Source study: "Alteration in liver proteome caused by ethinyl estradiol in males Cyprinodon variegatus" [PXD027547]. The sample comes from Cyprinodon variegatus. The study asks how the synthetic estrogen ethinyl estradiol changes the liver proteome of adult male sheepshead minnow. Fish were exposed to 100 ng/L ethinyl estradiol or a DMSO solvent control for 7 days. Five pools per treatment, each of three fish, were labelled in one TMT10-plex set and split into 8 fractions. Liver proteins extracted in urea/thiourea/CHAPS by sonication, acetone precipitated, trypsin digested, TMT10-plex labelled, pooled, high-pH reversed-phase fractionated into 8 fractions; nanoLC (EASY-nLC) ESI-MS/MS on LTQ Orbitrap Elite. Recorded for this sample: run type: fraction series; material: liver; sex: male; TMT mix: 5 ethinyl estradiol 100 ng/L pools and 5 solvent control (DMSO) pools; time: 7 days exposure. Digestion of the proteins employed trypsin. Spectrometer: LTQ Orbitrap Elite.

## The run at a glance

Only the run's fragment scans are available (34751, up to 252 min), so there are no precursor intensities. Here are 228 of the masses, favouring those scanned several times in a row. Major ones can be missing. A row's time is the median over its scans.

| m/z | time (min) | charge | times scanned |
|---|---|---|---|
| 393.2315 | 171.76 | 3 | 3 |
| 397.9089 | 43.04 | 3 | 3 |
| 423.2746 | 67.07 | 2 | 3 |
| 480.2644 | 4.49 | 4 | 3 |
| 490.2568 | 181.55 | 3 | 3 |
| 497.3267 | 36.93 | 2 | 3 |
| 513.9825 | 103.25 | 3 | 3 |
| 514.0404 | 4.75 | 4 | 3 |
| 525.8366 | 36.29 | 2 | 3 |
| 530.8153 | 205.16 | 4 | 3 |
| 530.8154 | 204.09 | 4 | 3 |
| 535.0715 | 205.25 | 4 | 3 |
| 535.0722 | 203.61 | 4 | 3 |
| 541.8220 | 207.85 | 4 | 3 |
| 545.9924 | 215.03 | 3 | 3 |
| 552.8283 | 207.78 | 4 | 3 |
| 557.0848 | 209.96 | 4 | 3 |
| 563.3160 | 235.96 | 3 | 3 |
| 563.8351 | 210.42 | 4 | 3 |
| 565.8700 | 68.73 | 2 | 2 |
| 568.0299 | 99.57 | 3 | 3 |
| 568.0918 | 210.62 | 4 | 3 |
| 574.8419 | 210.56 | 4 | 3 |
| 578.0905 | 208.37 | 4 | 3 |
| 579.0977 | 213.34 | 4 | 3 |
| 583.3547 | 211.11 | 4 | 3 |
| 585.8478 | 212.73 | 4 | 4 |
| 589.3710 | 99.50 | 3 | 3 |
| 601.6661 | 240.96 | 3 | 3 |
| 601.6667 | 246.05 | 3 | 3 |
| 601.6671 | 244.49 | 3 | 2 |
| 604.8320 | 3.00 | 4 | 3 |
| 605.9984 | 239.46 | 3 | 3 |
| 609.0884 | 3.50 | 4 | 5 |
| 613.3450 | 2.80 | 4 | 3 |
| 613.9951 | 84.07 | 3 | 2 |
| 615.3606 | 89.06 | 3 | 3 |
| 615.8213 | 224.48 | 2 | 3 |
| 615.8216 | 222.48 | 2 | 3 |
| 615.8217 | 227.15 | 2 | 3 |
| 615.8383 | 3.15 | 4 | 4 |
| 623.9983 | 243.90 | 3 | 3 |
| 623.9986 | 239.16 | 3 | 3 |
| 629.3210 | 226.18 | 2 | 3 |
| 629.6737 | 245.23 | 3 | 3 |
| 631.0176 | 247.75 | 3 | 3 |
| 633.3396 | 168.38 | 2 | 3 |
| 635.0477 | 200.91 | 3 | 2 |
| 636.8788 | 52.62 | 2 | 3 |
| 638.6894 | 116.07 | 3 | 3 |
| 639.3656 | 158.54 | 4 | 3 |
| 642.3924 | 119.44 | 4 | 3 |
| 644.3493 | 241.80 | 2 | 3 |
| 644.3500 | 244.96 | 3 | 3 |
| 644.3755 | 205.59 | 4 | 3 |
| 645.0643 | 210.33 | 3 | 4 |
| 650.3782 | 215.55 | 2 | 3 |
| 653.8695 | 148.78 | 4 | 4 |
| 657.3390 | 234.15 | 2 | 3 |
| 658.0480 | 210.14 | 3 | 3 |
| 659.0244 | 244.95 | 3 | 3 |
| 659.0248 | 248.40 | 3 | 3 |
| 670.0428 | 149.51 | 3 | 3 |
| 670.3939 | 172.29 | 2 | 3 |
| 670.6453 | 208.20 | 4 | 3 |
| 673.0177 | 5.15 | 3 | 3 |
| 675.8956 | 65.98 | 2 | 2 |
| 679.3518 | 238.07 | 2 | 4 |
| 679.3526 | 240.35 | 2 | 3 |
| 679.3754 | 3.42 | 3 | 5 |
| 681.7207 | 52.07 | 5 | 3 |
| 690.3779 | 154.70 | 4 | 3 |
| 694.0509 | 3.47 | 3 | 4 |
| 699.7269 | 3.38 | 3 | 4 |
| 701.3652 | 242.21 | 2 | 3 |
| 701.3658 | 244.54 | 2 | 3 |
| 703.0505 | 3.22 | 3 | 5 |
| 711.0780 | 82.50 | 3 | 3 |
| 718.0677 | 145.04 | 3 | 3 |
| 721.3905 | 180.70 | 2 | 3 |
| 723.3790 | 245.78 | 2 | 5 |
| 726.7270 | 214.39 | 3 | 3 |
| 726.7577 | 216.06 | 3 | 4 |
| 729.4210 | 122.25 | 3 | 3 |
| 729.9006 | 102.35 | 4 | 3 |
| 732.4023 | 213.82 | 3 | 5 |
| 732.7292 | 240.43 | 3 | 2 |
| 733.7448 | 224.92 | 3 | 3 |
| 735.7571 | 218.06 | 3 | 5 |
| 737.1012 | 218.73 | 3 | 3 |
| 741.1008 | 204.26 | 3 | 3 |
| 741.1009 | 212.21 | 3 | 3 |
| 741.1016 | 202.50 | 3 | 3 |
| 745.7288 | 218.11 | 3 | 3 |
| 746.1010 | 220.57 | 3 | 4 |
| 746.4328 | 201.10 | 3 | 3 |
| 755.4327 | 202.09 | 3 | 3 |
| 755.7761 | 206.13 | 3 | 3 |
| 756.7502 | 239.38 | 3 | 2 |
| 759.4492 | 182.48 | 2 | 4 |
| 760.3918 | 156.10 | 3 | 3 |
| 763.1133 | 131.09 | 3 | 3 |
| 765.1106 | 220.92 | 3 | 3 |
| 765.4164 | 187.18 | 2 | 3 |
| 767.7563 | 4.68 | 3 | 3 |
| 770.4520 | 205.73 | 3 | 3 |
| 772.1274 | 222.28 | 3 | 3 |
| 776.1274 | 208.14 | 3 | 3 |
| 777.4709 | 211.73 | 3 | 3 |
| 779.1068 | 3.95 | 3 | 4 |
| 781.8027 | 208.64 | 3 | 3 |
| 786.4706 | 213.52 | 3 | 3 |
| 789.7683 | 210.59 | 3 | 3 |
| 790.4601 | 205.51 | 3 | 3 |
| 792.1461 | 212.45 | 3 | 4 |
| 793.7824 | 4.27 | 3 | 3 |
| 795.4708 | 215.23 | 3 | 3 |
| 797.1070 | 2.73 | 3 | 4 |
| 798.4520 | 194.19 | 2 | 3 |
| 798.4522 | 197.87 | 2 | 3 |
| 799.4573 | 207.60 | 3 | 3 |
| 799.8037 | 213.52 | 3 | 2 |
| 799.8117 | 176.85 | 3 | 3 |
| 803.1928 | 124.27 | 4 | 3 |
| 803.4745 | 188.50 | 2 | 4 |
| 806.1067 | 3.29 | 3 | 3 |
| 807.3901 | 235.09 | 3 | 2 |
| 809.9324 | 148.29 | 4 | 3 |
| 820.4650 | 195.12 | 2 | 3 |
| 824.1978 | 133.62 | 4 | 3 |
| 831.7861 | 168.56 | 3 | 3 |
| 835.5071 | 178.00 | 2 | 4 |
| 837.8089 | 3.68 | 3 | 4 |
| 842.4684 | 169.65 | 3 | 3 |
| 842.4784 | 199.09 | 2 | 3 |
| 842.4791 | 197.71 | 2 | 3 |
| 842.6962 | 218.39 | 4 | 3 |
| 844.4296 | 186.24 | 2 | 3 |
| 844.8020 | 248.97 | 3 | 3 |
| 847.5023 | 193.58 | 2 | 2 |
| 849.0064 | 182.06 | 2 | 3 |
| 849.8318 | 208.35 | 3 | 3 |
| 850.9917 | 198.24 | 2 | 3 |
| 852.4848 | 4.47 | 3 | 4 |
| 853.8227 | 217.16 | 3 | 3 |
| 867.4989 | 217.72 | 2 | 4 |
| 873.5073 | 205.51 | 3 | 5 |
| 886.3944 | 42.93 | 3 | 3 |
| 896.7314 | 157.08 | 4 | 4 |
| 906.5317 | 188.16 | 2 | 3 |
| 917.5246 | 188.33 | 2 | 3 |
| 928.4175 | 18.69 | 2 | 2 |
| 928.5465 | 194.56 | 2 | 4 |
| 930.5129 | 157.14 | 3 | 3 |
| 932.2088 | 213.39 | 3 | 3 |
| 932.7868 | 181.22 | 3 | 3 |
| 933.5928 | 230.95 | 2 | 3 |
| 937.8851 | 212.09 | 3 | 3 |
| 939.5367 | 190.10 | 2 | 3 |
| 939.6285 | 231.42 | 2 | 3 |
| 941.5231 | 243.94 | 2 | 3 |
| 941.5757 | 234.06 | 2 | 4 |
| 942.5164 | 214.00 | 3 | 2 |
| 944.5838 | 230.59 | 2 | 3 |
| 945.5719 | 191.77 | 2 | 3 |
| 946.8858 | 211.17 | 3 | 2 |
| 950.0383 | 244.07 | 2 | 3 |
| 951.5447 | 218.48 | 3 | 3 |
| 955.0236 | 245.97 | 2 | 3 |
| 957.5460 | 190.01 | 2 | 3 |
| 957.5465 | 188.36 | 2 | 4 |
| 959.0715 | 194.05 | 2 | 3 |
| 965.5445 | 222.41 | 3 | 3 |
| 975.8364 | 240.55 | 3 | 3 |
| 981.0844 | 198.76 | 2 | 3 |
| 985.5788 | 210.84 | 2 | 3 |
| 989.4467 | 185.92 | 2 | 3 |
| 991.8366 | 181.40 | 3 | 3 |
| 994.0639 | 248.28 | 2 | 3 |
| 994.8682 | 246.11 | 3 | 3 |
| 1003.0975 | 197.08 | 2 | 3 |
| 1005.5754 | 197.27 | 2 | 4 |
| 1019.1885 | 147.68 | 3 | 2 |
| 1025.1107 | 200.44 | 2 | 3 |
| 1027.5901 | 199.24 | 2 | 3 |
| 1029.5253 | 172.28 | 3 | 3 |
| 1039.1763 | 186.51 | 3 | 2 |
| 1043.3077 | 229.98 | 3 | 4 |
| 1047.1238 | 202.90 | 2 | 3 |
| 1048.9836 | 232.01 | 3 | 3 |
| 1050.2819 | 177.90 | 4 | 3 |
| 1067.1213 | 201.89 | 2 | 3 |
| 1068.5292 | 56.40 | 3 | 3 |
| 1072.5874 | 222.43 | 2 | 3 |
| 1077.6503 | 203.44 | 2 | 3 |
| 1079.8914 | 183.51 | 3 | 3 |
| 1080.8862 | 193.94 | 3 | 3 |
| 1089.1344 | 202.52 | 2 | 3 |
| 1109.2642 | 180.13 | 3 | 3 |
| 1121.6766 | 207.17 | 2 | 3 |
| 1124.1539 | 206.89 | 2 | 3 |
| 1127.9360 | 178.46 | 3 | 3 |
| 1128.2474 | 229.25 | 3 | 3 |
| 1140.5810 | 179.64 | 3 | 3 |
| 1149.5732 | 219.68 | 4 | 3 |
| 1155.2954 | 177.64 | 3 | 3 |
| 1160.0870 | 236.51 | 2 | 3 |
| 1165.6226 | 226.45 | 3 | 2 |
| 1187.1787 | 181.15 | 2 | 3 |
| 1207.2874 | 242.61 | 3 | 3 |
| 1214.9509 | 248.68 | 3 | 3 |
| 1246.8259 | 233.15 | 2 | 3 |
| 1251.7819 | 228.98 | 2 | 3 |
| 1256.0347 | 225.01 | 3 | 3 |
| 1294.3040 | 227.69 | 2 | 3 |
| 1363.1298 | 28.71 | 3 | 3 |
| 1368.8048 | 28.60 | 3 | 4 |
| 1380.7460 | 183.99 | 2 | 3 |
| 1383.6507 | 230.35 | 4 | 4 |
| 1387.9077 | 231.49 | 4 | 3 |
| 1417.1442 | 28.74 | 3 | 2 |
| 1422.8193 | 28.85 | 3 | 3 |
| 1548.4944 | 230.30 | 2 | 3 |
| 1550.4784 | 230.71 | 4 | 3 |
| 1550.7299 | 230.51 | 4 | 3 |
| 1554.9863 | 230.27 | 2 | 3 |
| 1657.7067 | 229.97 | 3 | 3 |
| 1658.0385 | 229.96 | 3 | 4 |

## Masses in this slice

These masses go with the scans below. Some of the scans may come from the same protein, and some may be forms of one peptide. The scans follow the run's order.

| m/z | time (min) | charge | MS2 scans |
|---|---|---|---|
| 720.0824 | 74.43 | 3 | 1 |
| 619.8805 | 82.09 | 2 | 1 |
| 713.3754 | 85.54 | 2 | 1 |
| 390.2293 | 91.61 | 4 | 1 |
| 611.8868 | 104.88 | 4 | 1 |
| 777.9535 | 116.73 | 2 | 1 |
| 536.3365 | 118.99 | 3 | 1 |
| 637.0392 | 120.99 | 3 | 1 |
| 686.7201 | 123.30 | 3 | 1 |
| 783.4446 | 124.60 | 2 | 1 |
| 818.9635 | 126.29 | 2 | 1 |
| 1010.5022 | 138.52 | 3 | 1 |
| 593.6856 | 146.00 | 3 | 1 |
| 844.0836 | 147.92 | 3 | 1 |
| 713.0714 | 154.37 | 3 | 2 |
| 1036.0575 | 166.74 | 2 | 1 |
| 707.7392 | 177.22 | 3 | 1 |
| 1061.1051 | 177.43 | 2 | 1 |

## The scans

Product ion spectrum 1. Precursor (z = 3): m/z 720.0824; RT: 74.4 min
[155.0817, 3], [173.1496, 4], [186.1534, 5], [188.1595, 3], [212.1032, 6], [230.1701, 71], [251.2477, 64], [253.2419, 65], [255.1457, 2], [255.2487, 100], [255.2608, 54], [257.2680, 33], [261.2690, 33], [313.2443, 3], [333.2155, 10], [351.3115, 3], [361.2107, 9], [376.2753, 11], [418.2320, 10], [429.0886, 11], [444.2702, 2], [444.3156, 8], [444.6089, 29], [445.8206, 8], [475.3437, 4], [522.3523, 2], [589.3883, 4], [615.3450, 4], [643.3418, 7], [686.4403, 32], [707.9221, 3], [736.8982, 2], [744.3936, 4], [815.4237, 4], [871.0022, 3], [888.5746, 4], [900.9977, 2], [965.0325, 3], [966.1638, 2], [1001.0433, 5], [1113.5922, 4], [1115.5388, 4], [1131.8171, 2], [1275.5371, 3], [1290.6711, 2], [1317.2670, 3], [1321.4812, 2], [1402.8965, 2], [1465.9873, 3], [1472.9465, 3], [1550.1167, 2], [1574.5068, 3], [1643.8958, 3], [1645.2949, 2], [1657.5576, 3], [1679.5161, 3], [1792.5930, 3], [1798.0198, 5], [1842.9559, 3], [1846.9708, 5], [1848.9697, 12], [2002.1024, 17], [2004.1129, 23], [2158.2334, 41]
Ions assigned: cleaved tag at 230.1701, a1 at 333.2155, b1 at 361.2107, y1 at 376.2753, b2 at 418.2320, y2 at 475.3437, y5^2 at 522.3523, y3 at 589.3883, a5 at 615.3450, b5 at 643.3418, y4 at 686.4403, y10^2 at 707.9221, b12^2 at 736.8982, b6 at 744.3936, b7 at 815.4237, y14^2 at 871.0022, b11 at 1115.5388, y15 at 1798.0198, precursor at 2158.2334
Candidates, best first:
  [TMT6plex]-MGPGATAGGGEK[TMT6plex]PNVK[TMT6plex] 90%
From: RAB1A, member RAS oncogene family b (A0A3Q2EKK2)

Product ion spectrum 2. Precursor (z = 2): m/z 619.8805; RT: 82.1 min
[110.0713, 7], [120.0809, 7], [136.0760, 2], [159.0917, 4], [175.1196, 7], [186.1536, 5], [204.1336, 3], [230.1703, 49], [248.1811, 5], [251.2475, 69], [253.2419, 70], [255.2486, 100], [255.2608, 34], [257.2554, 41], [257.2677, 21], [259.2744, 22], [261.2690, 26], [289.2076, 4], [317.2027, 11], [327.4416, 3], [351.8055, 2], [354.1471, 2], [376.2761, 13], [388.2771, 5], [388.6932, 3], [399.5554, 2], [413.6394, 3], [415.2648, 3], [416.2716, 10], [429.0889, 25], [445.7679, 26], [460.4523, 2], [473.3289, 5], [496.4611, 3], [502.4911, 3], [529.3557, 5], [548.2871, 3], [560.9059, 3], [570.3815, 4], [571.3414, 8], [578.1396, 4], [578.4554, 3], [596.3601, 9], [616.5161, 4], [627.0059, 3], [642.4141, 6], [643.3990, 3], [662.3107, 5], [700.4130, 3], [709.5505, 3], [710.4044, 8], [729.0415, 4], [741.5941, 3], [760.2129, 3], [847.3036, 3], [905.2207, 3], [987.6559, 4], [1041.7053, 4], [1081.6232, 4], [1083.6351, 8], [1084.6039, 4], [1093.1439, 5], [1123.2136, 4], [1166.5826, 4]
Ions assigned: immonium Y at 136.0760, cleaved tag at 230.1703, y1 at 376.2761, a2 at 388.2771, b2 at 416.2716, b3 at 529.3557, y3 at 596.3601, b4 at 643.3990, b5 at 700.4130, y4 at 710.4044
Candidates, best first:
  [TMT6plex]-VSLNGYK[TMT6plex] 60%
From: phosphatidate phosphatase (A0A3Q2GIC8), if the peptide is right

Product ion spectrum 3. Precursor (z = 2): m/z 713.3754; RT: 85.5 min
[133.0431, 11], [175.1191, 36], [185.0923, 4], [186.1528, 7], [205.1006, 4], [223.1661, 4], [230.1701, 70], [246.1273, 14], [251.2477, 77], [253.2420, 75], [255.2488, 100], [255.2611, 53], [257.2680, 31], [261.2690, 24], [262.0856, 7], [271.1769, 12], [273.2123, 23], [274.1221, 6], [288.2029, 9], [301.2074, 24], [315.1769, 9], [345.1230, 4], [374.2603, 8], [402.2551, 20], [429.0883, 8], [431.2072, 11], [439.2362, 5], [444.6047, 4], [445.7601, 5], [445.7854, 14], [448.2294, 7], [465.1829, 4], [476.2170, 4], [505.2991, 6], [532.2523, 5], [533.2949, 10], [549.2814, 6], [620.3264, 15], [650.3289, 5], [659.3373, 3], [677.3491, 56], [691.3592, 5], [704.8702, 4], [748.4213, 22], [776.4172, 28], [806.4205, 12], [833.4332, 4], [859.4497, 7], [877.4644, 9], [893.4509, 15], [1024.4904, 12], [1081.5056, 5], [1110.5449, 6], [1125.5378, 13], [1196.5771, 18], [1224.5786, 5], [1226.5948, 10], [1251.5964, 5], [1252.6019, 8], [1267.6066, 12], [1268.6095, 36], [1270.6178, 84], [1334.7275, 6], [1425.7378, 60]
Ions assigned: immonium C(cam) at 133.0431, y1 at 175.1191, cleaved tag at 230.1701, y2-17 at 271.1769, a1 at 273.2123, y2 at 288.2029, b1 at 301.2074, a2 at 374.2603, b2 at 402.2551, y3-17 at 431.2072, y3 at 448.2294, int(TTC[Carbamidomethyl]L) at 476.2170, a3 at 505.2991, y4-17 at 532.2523, b3 at 533.2949, y4 at 549.2814, b4 at 620.3264, y5 at 650.3289, b5-18 at 659.3373, b5 at 677.3491, a6 at 748.4213, b6 at 776.4172, y7 at 806.4205, b7-18 at 859.4497, b7 at 877.4644, y8 at 893.4509, y9 at 1024.4904, y10 at 1125.5378, precursor at 1425.7378
Candidates, best first:
  [TMT6plex]-ATMSGVTTC[Carbamidomethyl]LR 99%
From: Tubulin beta chain (A0A3Q2DJM2)

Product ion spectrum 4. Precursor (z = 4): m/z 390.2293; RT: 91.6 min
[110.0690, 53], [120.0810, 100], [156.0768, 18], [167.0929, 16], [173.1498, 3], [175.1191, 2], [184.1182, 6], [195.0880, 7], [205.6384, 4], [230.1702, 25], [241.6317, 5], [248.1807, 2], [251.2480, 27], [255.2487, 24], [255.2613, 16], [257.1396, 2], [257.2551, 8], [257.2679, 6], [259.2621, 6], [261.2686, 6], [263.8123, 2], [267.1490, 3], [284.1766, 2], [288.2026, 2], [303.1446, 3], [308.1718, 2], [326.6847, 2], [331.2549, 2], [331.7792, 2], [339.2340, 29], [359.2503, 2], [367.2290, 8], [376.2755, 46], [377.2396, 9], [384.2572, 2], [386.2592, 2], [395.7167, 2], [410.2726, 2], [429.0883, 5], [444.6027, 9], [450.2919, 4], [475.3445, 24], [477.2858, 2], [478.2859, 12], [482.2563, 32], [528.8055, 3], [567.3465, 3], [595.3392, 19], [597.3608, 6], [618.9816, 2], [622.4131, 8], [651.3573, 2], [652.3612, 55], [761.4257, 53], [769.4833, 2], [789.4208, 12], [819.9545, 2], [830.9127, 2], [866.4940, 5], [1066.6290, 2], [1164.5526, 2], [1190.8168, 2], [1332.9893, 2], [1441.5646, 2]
Ions assigned: immonium H at 110.0690, immonium F at 120.0810, int(GH-28) at 167.0929, b1^2 at 184.1182, int(GH) at 195.0880, cleaved tag at 230.1702, b2^2 at 241.6317, b5^3 at 263.8123, int(LGH) at 308.1718, b4^2 at 326.6847, a1 at 339.2340, y1-17 at 359.2503, b1 at 367.2290, y1 at 376.2755, y2 at 475.3445, b2 at 482.2563, a3 at 567.3465, b3 at 595.3392, y3 at 622.4131, b4 at 652.3612, a5 at 761.4257, y4 at 769.4833, b5 at 789.4208
Candidates, best first:
  [TMT6plex]-HDLGHFFVK[TMT6plex] 99%
From: Biliverdin reductase B (A0A3Q2E5V0)

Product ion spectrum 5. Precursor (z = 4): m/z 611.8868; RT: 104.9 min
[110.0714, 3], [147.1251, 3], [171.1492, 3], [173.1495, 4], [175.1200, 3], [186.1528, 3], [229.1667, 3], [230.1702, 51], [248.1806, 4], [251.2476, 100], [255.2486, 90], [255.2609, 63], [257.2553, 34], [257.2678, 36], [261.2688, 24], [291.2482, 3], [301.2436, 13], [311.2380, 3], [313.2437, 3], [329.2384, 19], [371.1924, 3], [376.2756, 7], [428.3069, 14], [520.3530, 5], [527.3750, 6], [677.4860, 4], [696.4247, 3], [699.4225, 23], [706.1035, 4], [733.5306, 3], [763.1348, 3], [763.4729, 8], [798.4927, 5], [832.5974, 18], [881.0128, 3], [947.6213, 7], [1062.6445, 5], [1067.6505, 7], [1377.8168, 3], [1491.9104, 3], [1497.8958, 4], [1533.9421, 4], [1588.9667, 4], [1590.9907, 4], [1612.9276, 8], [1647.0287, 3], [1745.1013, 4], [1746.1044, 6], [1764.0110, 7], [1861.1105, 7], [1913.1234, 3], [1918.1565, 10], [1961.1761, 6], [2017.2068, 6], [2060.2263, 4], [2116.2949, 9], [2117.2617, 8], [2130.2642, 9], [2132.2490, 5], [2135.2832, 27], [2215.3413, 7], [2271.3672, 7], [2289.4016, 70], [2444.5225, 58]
Ions assigned: cleaved tag at 230.1702, a1 at 301.2436, b1 at 329.2384, int(VVGD) at 371.1924, y1 at 376.2756, b2 at 428.3069, b3 at 527.3750, b5 at 699.4225, y13^3 at 706.1035, y2 at 733.5306, b6 at 798.4927, y3 at 832.5974, y4 at 947.6213, y5 at 1062.6445, b10 at 1497.8958, y7 at 1533.9421, b11 at 1612.9276, y8 at 1647.0287, y9 at 1746.1044, y10 at 1861.1105, y11 at 1918.1565, y12 at 2017.2068, y13 at 2116.2949, precursor at 2444.5225
Candidates, best first:
  [TMT6plex]-VVVGDVLNK[TMT6plex]DDVK[TMT6plex]K[TMT6plex] 99%
From: Biliverdin reductase B (A0A3Q2E5V0)

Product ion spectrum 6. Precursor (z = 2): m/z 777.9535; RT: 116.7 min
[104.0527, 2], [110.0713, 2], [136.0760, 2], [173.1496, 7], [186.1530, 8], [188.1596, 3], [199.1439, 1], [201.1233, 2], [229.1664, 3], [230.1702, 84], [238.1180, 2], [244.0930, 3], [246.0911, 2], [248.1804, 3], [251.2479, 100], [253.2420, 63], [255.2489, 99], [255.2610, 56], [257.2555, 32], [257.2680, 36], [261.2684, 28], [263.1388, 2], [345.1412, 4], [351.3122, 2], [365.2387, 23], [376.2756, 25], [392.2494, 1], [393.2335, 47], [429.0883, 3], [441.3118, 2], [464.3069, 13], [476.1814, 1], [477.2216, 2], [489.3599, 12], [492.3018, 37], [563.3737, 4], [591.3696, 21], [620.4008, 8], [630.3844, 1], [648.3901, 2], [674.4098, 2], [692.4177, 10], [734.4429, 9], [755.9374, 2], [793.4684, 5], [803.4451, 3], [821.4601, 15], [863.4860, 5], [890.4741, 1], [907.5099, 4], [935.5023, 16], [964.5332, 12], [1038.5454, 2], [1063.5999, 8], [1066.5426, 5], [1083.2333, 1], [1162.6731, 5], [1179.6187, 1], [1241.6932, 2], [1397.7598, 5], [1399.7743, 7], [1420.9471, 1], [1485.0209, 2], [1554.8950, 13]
Ions assigned: immonium M at 104.0527, immonium Y at 136.0760, cleaved tag at 230.1702, int(TEN) at 345.1412, a1 at 365.2387, y1 at 376.2756, b1 at 393.2335, a2 at 464.3069, int(TENM) at 476.1814, y2 at 489.3599, b2 at 492.3018, a3 at 563.3737, b3 at 591.3696, y3 at 620.4008, b4-18 at 674.4098, b4 at 692.4177, y4 at 734.4429, a5 at 793.4684, b5-18 at 803.4451, b5 at 821.4601, y5 at 863.4860, a6 at 907.5099, b6 at 935.5023, y6 at 964.5332, a7 at 1038.5454, y7 at 1063.5999, b7 at 1066.5426, y8 at 1162.6731, b8 at 1179.6187, precursor at 1554.8950
Candidates, best first:
  [TMT6plex]-YVVTENMLK[TMT6plex] 99%
From: Biliverdin reductase B (A0A3Q2E5V0)

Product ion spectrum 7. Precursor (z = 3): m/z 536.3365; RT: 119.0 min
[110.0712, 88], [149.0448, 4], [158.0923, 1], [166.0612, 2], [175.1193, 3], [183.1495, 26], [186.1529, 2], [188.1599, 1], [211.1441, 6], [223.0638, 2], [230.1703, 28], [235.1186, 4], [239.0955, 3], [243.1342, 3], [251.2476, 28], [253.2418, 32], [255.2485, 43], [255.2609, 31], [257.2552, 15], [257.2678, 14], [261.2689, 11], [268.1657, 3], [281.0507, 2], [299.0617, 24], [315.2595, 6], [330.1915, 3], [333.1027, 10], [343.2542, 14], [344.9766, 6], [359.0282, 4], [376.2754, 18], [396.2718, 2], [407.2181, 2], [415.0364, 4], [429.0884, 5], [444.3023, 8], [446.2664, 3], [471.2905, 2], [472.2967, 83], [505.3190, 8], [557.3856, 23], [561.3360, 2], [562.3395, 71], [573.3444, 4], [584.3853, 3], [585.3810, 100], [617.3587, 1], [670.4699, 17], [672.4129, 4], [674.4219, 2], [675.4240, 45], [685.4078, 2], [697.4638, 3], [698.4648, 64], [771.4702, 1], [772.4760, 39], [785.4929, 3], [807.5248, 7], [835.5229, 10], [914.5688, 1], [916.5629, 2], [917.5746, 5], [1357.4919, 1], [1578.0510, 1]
Ions assigned: immonium H at 110.0712, int(PL-28) at 183.1495, int(PL) at 211.1441, cleaved tag at 230.1703, int(HP) at 235.1186, int(EL) at 243.1342, int(PLG) at 268.1657, a1 at 315.2595, b1 at 343.2542, y1 at 376.2754, a2 at 444.3023, y6-18^2 at 446.2664, b2 at 472.2967, y2 at 505.3190, a3 at 557.3856, y3 at 562.3395, b3 at 585.3810, a4 at 670.4699, y4 at 675.4240, b4 at 698.4648, y5 at 772.4760, a5 at 807.5248, b5 at 835.5229, b6-18 at 914.5688
Candidates, best first:
  [TMT6plex]-LELLHPLGEK[TMT6plex] 99%
From: Methylmalonyl-CoA epimerase, mitochondrial (A0A3Q2D4N8)

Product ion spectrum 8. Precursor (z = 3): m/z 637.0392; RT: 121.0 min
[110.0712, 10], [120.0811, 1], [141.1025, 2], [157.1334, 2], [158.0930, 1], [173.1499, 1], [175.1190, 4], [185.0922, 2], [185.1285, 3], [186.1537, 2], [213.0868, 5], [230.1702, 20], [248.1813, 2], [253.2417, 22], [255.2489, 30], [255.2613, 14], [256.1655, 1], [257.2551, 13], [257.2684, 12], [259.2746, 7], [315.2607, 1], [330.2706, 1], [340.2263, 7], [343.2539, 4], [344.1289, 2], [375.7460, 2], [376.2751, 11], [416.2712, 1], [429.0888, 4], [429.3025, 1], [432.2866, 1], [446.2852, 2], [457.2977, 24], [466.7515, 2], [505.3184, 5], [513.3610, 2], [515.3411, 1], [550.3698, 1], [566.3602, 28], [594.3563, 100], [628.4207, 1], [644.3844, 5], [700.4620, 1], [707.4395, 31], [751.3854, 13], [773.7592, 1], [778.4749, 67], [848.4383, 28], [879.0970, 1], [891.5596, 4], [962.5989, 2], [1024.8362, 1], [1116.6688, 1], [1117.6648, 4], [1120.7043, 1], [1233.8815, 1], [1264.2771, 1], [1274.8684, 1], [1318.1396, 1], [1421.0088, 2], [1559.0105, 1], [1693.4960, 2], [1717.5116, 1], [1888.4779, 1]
Ions assigned: immonium H at 110.0712, int(IA-28) at 157.1334, int(PD-28) at 185.0922, int(IA) at 185.1285, int(PD) at 213.0868, cleaved tag at 230.1702, int(AIA) at 256.1655, a1 at 315.2607, b1 at 343.2539, int(PDM) at 344.1289, y1 at 376.2751, a2 at 429.3025, b6^2 at 446.2852, b2 at 457.2977, y2 at 505.3184, a3 at 566.3602, b3 at 594.3563, b4 at 707.4395, y4 at 751.3854, b5 at 778.4749, y5 at 848.4383, b6 at 891.5596, b7 at 962.5989
Candidates, best first:
  [TMT6plex]-LNHIAIAVPDMEK[TMT6plex] 99%
From: Methylmalonyl-CoA epimerase, mitochondrial (A0A3Q2D4N8)

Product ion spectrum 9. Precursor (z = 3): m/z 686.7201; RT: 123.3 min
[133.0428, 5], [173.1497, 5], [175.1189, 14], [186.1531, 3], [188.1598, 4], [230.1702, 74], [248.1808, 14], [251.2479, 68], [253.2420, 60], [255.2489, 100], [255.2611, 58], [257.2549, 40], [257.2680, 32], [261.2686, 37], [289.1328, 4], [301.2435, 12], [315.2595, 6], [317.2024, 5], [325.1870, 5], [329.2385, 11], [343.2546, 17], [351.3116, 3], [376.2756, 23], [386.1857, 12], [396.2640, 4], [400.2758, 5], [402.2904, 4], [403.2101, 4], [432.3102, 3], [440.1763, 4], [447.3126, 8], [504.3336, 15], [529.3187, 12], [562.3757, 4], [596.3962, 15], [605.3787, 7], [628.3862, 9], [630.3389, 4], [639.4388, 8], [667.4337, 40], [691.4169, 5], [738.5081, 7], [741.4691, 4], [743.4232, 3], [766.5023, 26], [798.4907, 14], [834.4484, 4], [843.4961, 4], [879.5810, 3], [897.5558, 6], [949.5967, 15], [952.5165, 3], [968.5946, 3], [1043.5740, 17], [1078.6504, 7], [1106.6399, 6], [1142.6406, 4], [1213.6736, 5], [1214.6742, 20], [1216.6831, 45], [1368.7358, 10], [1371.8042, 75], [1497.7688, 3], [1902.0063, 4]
Ions assigned: immonium C(cam) at 133.0428, cleaved tag at 230.1702, a1 at 315.2595, b1 at 343.2546, y1 at 376.2756, y2 at 447.3126, y3 at 504.3336, b4 at 596.3962, y4 at 605.3787, a5 at 639.4388, b5 at 667.4337, a6 at 738.5081, b6 at 766.5023, y6 at 834.4484, b7 at 879.5810
Candidates, best first:
  [TMT6plex]-LPVGAVINC[Carbamidomethyl]ADNTGAK[TMT6plex] 99%
From: Large ribosomal subunit protein uL14 (A0A3Q2FKB4)

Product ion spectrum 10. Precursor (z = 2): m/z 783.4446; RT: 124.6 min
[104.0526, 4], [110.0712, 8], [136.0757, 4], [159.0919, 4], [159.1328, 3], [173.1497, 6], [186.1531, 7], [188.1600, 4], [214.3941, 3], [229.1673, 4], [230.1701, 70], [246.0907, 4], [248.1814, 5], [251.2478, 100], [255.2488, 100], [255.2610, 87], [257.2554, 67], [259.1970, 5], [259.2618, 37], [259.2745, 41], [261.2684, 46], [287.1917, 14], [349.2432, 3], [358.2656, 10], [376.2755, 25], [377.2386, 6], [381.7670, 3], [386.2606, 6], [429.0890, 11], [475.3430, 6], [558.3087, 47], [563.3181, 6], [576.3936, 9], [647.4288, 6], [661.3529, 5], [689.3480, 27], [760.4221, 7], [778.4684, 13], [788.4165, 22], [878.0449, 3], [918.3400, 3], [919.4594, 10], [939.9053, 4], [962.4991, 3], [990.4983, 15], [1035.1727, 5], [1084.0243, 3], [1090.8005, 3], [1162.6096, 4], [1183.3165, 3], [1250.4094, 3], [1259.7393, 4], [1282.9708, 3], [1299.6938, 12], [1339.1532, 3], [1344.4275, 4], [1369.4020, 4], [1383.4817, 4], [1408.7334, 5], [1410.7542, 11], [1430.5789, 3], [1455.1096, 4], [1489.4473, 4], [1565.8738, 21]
Ions assigned: immonium M at 104.0526, cleaved tag at 230.1701, a1 at 259.1970, b1 at 287.1917, a2 at 358.2656, y1 at 376.2755, b2 at 386.2606, y2 at 475.3430, b4 at 558.3087, y3 at 576.3936, y4 at 647.4288, a5 at 661.3529, b5 at 689.3480, a6 at 760.4221, y5 at 778.4684, b6 at 788.4165, b7 at 919.4594, a8 at 962.4991, b8 at 990.4983, y9-18 at 1162.6096, precursor at 1565.8738
Candidates, best first:
  [TMT6plex]-GVGDMVMATVK[TMT6plex] 99%
From: Large ribosomal subunit protein uL14 (A0A3Q2FKB4)

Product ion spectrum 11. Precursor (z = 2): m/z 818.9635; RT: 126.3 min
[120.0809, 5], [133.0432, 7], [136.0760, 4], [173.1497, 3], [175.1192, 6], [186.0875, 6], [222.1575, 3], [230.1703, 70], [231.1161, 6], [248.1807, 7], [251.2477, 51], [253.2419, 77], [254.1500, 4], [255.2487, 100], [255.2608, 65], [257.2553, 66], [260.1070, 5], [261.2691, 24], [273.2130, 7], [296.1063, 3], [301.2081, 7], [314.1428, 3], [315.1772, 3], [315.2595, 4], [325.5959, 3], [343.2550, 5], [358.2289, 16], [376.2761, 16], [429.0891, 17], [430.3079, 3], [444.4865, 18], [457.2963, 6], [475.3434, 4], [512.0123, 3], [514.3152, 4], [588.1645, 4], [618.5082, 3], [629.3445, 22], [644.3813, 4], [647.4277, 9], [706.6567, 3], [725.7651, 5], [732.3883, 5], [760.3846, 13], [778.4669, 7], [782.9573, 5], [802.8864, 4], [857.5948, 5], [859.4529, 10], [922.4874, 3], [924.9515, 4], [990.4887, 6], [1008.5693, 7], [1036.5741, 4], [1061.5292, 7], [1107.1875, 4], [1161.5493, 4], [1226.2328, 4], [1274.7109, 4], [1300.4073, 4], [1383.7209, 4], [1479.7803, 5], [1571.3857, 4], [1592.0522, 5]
Compared with scan 10, the neutral mass is about 71.04 Da heavier. Shared peaks include scan 10's y1, y2, y4 and y5. Shifted by that mass: that scan's b1 to 358.2289 (b2 here), b2 to 457.2963 (b3 here), b4 to 629.3445 (b5 here), b5 to 760.3846 (b6 here), b6 to 859.4529 (b7 here).
Ions assigned: cleaved tag at 230.1703, a1 at 273.2130, b1 at 301.2081, b2 at 358.2289, y1 at 376.2761, b3 at 457.2963, y2 at 475.3434, b4 at 514.3152, b5 at 629.3445, y4 at 647.4277, a6 at 732.3883, b6 at 760.3846, y5 at 778.4669, b7 at 859.4529, b8 at 990.4887, y7 at 1008.5693, b9 at 1061.5292
Candidates, best first:
  [TMT6plex]-AGVGDMVMATVK[TMT6plex] 99%
From: Large ribosomal subunit protein uL14 (A0A3Q2FKB4)

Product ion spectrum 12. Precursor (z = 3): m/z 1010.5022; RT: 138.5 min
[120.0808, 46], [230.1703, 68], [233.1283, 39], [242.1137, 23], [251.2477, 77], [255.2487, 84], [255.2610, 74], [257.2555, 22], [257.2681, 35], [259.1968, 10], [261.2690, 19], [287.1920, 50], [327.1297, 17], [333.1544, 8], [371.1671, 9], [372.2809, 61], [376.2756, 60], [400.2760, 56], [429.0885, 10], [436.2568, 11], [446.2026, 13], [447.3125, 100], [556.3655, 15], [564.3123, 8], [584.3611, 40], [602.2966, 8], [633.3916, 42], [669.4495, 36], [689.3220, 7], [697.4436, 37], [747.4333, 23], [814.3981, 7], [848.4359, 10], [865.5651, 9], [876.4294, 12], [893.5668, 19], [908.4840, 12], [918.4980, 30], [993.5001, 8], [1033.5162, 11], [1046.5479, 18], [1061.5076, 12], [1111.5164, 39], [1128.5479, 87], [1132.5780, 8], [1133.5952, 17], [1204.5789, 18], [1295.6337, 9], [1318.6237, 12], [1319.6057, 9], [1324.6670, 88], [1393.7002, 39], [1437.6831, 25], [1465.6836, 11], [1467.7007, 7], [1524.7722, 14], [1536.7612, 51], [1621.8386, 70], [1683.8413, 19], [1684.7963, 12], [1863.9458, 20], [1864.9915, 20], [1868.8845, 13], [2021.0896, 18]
Ions assigned: immonium F at 120.0808, cleaved tag at 230.1703, b3 at 242.1137, int(PDN) at 327.1297, int(FGQ) at 333.1544, y1 at 376.2756, int(PYGQ) at 446.2026, y2 at 447.3125, y3 at 633.3916, b7 at 689.3220, y4 at 747.4333, y6 at 918.4980, y8 at 1046.5479, y9 at 1133.5952, b11 at 1204.5789, b12 at 1318.6237, a13 at 1437.6831, b13 at 1465.6836
Candidates, best first:
  SGPYGQVFRPDNFVFGQSGAGNNWAK[TMT6plex] 90%
From: Tubulin beta chain (A0A3Q2DJM2)

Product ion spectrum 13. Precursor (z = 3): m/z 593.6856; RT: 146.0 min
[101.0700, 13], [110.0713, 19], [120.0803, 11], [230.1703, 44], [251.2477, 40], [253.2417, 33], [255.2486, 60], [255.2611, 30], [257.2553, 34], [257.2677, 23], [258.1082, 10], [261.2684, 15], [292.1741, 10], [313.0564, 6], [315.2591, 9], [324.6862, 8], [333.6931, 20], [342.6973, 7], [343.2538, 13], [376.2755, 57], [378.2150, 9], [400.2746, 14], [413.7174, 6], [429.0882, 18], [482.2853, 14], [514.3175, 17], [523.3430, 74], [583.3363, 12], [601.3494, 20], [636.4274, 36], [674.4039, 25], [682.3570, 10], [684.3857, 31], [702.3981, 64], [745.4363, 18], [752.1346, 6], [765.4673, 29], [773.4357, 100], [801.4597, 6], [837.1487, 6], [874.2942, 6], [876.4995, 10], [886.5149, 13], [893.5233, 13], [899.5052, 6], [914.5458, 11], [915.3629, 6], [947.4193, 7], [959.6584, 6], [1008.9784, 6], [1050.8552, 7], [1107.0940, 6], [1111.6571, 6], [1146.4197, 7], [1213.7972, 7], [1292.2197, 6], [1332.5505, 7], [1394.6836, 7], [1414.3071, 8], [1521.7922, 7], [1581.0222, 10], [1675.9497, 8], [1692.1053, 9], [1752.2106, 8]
Ions assigned: immonium Q at 101.0700, immonium F at 120.0803, cleaved tag at 230.1703, int(QE) at 258.1082, a1 at 315.2591, b1 at 343.2538, y1 at 376.2755, b2 at 400.2746, b3 at 514.3175, y2 at 523.3430, b4-18 at 583.3363, b4 at 601.3494, y3 at 636.4274, a5 at 674.4039, b5-18 at 684.3857, b5 at 702.3981, a6 at 745.4363, y4 at 765.4673, b6 at 773.4357, y5-17 at 876.4995, b7 at 886.5149, y5 at 893.5233
Candidates, best first:
  [TMT6plex]-IGNSTAIQELFK[TMT6plex] 99%
From: Tubulin beta chain (A0A3Q2DJM2)

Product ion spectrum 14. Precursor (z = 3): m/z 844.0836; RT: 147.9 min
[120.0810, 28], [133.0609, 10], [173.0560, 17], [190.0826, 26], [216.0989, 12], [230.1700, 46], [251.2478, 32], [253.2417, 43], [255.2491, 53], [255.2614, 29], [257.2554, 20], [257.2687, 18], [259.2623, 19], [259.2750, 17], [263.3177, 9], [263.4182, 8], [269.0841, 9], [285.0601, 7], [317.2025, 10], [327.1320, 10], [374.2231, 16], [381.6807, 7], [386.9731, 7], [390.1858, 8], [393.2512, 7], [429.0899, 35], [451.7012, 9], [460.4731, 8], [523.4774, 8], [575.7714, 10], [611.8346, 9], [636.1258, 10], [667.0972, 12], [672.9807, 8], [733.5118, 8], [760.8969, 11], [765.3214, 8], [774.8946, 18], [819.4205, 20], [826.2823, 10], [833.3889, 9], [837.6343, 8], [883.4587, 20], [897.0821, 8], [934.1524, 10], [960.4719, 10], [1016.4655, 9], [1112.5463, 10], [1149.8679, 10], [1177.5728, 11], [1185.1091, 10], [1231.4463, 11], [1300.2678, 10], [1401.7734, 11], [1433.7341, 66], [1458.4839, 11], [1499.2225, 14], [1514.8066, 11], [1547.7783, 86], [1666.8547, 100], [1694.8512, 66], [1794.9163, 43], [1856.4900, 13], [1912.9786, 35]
Ions assigned: immonium F at 120.0810, y1 at 133.0609, y2-17 at 173.0560, y2 at 190.0826, int(SGA) at 216.0989, cleaved tag at 230.1700, b1 at 317.2025, int(PDN) at 327.1320, b2 at 374.2231, b6 at 819.4205, b11 at 1433.7341, b12 at 1547.7783, a13 at 1666.8547, b13 at 1694.8512
Candidates, best first:
  [TMT6plex]-SGPYGQVFRPDNFVFGQSGAGN 90%
From: Tubulin beta chain (A0A3Q2DJM2)

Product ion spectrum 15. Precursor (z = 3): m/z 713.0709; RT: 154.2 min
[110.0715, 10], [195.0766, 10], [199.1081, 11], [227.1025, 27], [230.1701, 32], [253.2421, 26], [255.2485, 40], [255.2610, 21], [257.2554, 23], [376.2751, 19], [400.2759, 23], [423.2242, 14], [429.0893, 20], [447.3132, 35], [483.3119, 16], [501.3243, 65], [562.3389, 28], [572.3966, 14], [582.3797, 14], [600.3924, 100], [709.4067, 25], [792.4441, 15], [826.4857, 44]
Ions assigned: int(PE-28) at 199.1081, int(PE) at 227.1025, cleaved tag at 230.1701, y1 at 376.2751, b2 at 400.2759, y2 at 447.3132, b3-18 at 483.3119, b3 at 501.3243, y3 at 562.3389, a4 at 572.3966, b4-18 at 582.3797, b4 at 600.3924, y4 at 709.4067, y5-64 at 792.4441, b6 at 826.4857
Candidates, best first:
  [TMT6plex]-AVTVPELTLQM[Oxidation]FDAK[TMT6plex] 99%
From: Tubulin beta chain (A0A3Q2DJM2)

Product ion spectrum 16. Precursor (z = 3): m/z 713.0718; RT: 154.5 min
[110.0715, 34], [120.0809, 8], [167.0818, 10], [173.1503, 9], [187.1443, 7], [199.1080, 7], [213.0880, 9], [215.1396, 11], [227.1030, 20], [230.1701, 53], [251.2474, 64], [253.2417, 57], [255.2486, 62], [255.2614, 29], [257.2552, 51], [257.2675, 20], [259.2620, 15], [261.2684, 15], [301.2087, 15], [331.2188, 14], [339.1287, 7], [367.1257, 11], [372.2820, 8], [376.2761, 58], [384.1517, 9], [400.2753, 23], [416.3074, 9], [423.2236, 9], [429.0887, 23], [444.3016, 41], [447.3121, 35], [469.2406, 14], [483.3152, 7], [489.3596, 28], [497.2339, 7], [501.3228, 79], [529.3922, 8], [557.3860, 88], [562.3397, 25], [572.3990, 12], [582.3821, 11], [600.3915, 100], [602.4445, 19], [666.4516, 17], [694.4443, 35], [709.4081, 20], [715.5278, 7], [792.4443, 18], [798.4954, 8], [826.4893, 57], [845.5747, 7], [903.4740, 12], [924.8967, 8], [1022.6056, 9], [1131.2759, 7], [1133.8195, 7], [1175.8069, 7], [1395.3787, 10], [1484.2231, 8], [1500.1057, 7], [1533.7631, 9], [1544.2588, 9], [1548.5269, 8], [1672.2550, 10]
Same precursor as scan 15 and at about the same time. Shared peaks include scan 15's b2, b3, b4, b6, y1, y2, y3 and y4.
Ions assigned: immonium F at 120.0809, cleaved tag at 230.1701, b1 at 301.2087, a2 at 372.2820, y1 at 376.2761, b2 at 400.2753, y2 at 447.3121, b3-18 at 483.3152, b3 at 501.3228, y3 at 562.3397, a4 at 572.3990, b4-18 at 582.3821, b4 at 600.3915, y4 at 709.4081, y5-64 at 792.4443, a6 at 798.4954, b6 at 826.4893, b8-18 at 1022.6056
Candidates, best first:
  [TMT6plex]-AVTVPELTLQM[Oxidation]FDAK[TMT6plex] 99%
From: Tubulin beta chain (A0A3Q2DJM2)

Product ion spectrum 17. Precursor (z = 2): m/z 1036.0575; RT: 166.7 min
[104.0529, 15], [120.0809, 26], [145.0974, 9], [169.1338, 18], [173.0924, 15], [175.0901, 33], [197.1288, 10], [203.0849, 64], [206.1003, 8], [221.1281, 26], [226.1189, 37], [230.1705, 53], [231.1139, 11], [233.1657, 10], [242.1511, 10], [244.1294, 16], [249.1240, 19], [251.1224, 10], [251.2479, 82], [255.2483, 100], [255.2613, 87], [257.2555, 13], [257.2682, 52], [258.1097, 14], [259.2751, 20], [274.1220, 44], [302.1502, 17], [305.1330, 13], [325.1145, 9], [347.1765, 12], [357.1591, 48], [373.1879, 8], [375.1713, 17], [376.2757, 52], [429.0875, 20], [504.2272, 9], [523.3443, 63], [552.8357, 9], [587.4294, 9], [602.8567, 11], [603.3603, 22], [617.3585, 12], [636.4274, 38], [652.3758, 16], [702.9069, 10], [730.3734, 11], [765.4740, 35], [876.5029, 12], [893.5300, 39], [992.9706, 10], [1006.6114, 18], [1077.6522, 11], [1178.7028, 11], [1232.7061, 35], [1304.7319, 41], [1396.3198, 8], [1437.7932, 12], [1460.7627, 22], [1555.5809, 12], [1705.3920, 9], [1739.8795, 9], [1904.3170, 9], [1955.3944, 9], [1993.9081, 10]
Against scan 13, this peptide measures about 292.07 Da heavier. Recurring here: scan 13's y1, y2, y3, y4 and y5.
Ions assigned: immonium M at 104.0529, immonium F at 120.0809, a2 at 175.0901, b2 at 203.0849, int(AAT-18) at 226.1189, cleaved tag at 230.1705, int(AAT) at 244.1294, b3 at 274.1220, a4 at 347.1765, b4-18 at 357.1591, b4 at 375.1713, y1 at 376.2757, b5-18 at 504.2272, y2 at 523.3443, y3 at 636.4274, y4 at 765.4740, y5-17 at 876.5029, y5 at 893.5300, y6 at 1006.6114, y7 at 1077.6522, y8 at 1178.7028
Candidates, best first:
  MAATFIGNSTAIQELFK[TMT6plex] 99%
From: Tubulin beta chain (A0A3Q2DJM2)

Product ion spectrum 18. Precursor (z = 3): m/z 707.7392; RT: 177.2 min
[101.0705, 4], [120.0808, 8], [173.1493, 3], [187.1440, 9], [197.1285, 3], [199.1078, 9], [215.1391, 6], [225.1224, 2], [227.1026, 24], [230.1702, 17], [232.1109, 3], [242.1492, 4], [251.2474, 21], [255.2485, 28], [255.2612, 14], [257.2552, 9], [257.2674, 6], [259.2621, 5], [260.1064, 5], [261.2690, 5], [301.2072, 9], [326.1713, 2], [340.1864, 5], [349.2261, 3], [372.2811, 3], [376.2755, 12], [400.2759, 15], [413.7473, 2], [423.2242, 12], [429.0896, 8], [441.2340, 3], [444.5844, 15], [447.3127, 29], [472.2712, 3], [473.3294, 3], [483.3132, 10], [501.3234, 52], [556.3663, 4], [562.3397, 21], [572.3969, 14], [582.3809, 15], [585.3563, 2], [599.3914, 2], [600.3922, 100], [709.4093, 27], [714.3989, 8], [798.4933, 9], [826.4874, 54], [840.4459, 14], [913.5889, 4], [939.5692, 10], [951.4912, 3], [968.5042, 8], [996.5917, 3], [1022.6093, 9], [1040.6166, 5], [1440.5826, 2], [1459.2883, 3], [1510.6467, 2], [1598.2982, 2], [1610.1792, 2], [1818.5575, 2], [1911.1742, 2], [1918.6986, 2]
Against scan 15, this peptide measures about 16.00 Da lighter. The peaks in common include that scan's b2, b3, b4, b6, y1, y2, y3 and y4.
Ions assigned: immonium Q at 101.0705, immonium F at 120.0808, int(LT-28) at 187.1440, int(VP) at 197.1285, int(PE-28) at 199.1078, int(LT) at 215.1391, int(PE) at 227.1026, cleaved tag at 230.1702, int(QM-28) at 232.1109, int(LQ) at 242.1492, int(QM) at 260.1064, b1 at 301.2072, int(VPE) at 326.1713, int(PEL) at 340.1864, a2 at 372.2811, y1 at 376.2755, b2 at 400.2759, int(PELT) at 441.2340, y2 at 447.3127, a3 at 473.3294, b3-18 at 483.3132, b3 at 501.3234, y3 at 562.3397, a4 at 572.3969, b4-18 at 582.3809, b4 at 600.3922, y4 at 709.4093, a6 at 798.4933, b6 at 826.4874, y5 at 840.4459, b7 at 939.5692, y6 at 968.5042, b8-18 at 1022.6093, b8 at 1040.6166
Candidates, best first:
  [TMT6plex]-AVTVPELTLQMFDAK[TMT6plex] 99%
From: Tubulin beta chain (A0A3Q2DJM2)

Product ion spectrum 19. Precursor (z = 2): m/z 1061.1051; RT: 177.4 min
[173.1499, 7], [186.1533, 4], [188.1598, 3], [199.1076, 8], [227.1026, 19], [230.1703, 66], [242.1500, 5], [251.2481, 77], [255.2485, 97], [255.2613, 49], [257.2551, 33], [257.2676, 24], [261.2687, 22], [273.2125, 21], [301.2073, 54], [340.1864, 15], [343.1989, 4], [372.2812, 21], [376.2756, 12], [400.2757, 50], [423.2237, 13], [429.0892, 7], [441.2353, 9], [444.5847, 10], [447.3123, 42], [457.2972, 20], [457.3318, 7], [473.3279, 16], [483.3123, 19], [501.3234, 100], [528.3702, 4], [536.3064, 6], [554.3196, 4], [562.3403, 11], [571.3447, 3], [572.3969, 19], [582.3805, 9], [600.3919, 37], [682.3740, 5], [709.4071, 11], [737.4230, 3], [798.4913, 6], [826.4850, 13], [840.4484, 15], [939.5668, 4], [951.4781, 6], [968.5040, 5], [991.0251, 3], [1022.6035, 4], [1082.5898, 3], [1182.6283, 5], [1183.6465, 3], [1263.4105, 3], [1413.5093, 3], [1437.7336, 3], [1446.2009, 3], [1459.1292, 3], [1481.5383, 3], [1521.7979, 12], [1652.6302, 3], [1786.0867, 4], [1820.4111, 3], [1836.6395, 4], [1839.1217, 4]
The same neutral mass as scan 18, in a different charge state and at about the same time. The peaks in common include that scan's b6, b7, y1, y2, y3, y4, y5 and y6.
Ions assigned: int(PE-28) at 199.1076, int(PE) at 227.1026, cleaved tag at 230.1703, int(LQ) at 242.1500, a1 at 273.2125, b1 at 301.2073, int(PEL) at 340.1864, int(TLQ) at 343.1989, a2 at 372.2812, y1 at 376.2756, b2 at 400.2757, int(PELT) at 441.2353, y2 at 447.3123, a3 at 473.3279, b3-18 at 483.3123, b3 at 501.3234, int(PELTL) at 554.3196, y3 at 562.3403, a4 at 572.3969, b4-18 at 582.3805, b4 at 600.3919, int(PELTLQ) at 682.3740, y4 at 709.4071, a6 at 798.4913, b6 at 826.4850, y5 at 840.4484, b7 at 939.5668, y6-17 at 951.4781, y6 at 968.5040, b8-18 at 1022.6035, y8 at 1182.6283
Candidates, best first:
  [TMT6plex]-AVTVPELTLQMFDAK[TMT6plex] 99%
From: Tubulin beta chain (A0A3Q2DJM2)

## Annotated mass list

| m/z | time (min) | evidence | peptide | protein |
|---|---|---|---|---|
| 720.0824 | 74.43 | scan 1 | [TMT6plex]-MGPGATAGGGEK[TMT6plex]PNVK[TMT6plex] | RAB1A, member RAS oncogene family b (A0A3Q2EKK2) |
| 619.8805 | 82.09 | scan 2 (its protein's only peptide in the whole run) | [TMT6plex]-VSLNGYK[TMT6plex] (uncertain) | phosphatidate phosphatase (A0A3Q2GIC8), if the peptide is right (rests on one peptide) |
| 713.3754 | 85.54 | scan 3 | [TMT6plex]-ATMSGVTTC[Carbamidomethyl]LR | Tubulin beta chain (A0A3Q2DJM2) |
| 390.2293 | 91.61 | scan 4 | [TMT6plex]-HDLGHFFVK[TMT6plex] | Biliverdin reductase B (A0A3Q2E5V0) |
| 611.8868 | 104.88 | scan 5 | [TMT6plex]-VVVGDVLNK[TMT6plex]DDVK[TMT6plex]K[TMT6plex] | Biliverdin reductase B (A0A3Q2E5V0) |
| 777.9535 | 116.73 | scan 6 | [TMT6plex]-YVVTENMLK[TMT6plex] | Biliverdin reductase B (A0A3Q2E5V0) |
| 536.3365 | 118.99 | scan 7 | [TMT6plex]-LELLHPLGEK[TMT6plex] | Methylmalonyl-CoA epimerase, mitochondrial (A0A3Q2D4N8) |
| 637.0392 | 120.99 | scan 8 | [TMT6plex]-LNHIAIAVPDMEK[TMT6plex] | Methylmalonyl-CoA epimerase, mitochondrial (A0A3Q2D4N8) |
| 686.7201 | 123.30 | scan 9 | [TMT6plex]-LPVGAVINC[Carbamidomethyl]ADNTGAK[TMT6plex] | Large ribosomal subunit protein uL14 (A0A3Q2FKB4) |
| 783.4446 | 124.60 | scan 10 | [TMT6plex]-GVGDMVMATVK[TMT6plex] | Large ribosomal subunit protein uL14 (A0A3Q2FKB4) |
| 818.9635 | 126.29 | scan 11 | [TMT6plex]-AGVGDMVMATVK[TMT6plex] | Large ribosomal subunit protein uL14 (A0A3Q2FKB4) |
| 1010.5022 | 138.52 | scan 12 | SGPYGQVFRPDNFVFGQSGAGNNWAK[TMT6plex] | Tubulin beta chain (A0A3Q2DJM2) |
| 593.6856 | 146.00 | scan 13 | [TMT6plex]-IGNSTAIQELFK[TMT6plex] | Tubulin beta chain (A0A3Q2DJM2) |
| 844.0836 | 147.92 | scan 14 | [TMT6plex]-SGPYGQVFRPDNFVFGQSGAGN | Tubulin beta chain (A0A3Q2DJM2) |
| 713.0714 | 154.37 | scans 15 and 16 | [TMT6plex]-AVTVPELTLQM[Oxidation]FDAK[TMT6plex] | Tubulin beta chain (A0A3Q2DJM2) |
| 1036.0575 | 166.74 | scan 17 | MAATFIGNSTAIQELFK[TMT6plex] | Tubulin beta chain (A0A3Q2DJM2) |
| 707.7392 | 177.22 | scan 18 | [TMT6plex]-AVTVPELTLQMFDAK[TMT6plex] | Tubulin beta chain (A0A3Q2DJM2) |
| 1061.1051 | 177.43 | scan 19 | [TMT6plex]-AVTVPELTLQMFDAK[TMT6plex] | Tubulin beta chain (A0A3Q2DJM2) |

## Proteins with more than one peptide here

- Scans 3, 12, 13, 14, 15, 16, 17, 18 and 19: 6 peptides of Tubulin beta chain (A0A3Q2DJM2). These scans cover residues 78-103, 231-241, 283-297 and 363-379 of its 445 residues.
- Scans 4, 5 and 6: 3 peptides of Biliverdin reductase B (A0A3Q2E5V0). These scans cover residues 51-64, 165-173 and 180-188 of its 207 residues.
- Scans 7 and 8: 2 peptides of Methylmalonyl-CoA epimerase, mitochondrial (A0A3Q2D4N8). These scans cover residues 45-57 and 93-102 of its 173 residues.
- Scans 9, 10 and 11: 3 peptides of Large ribosomal subunit protein uL14 (A0A3Q2FKB4). These scans cover residues 20-35 and 55-66 of its 140 residues.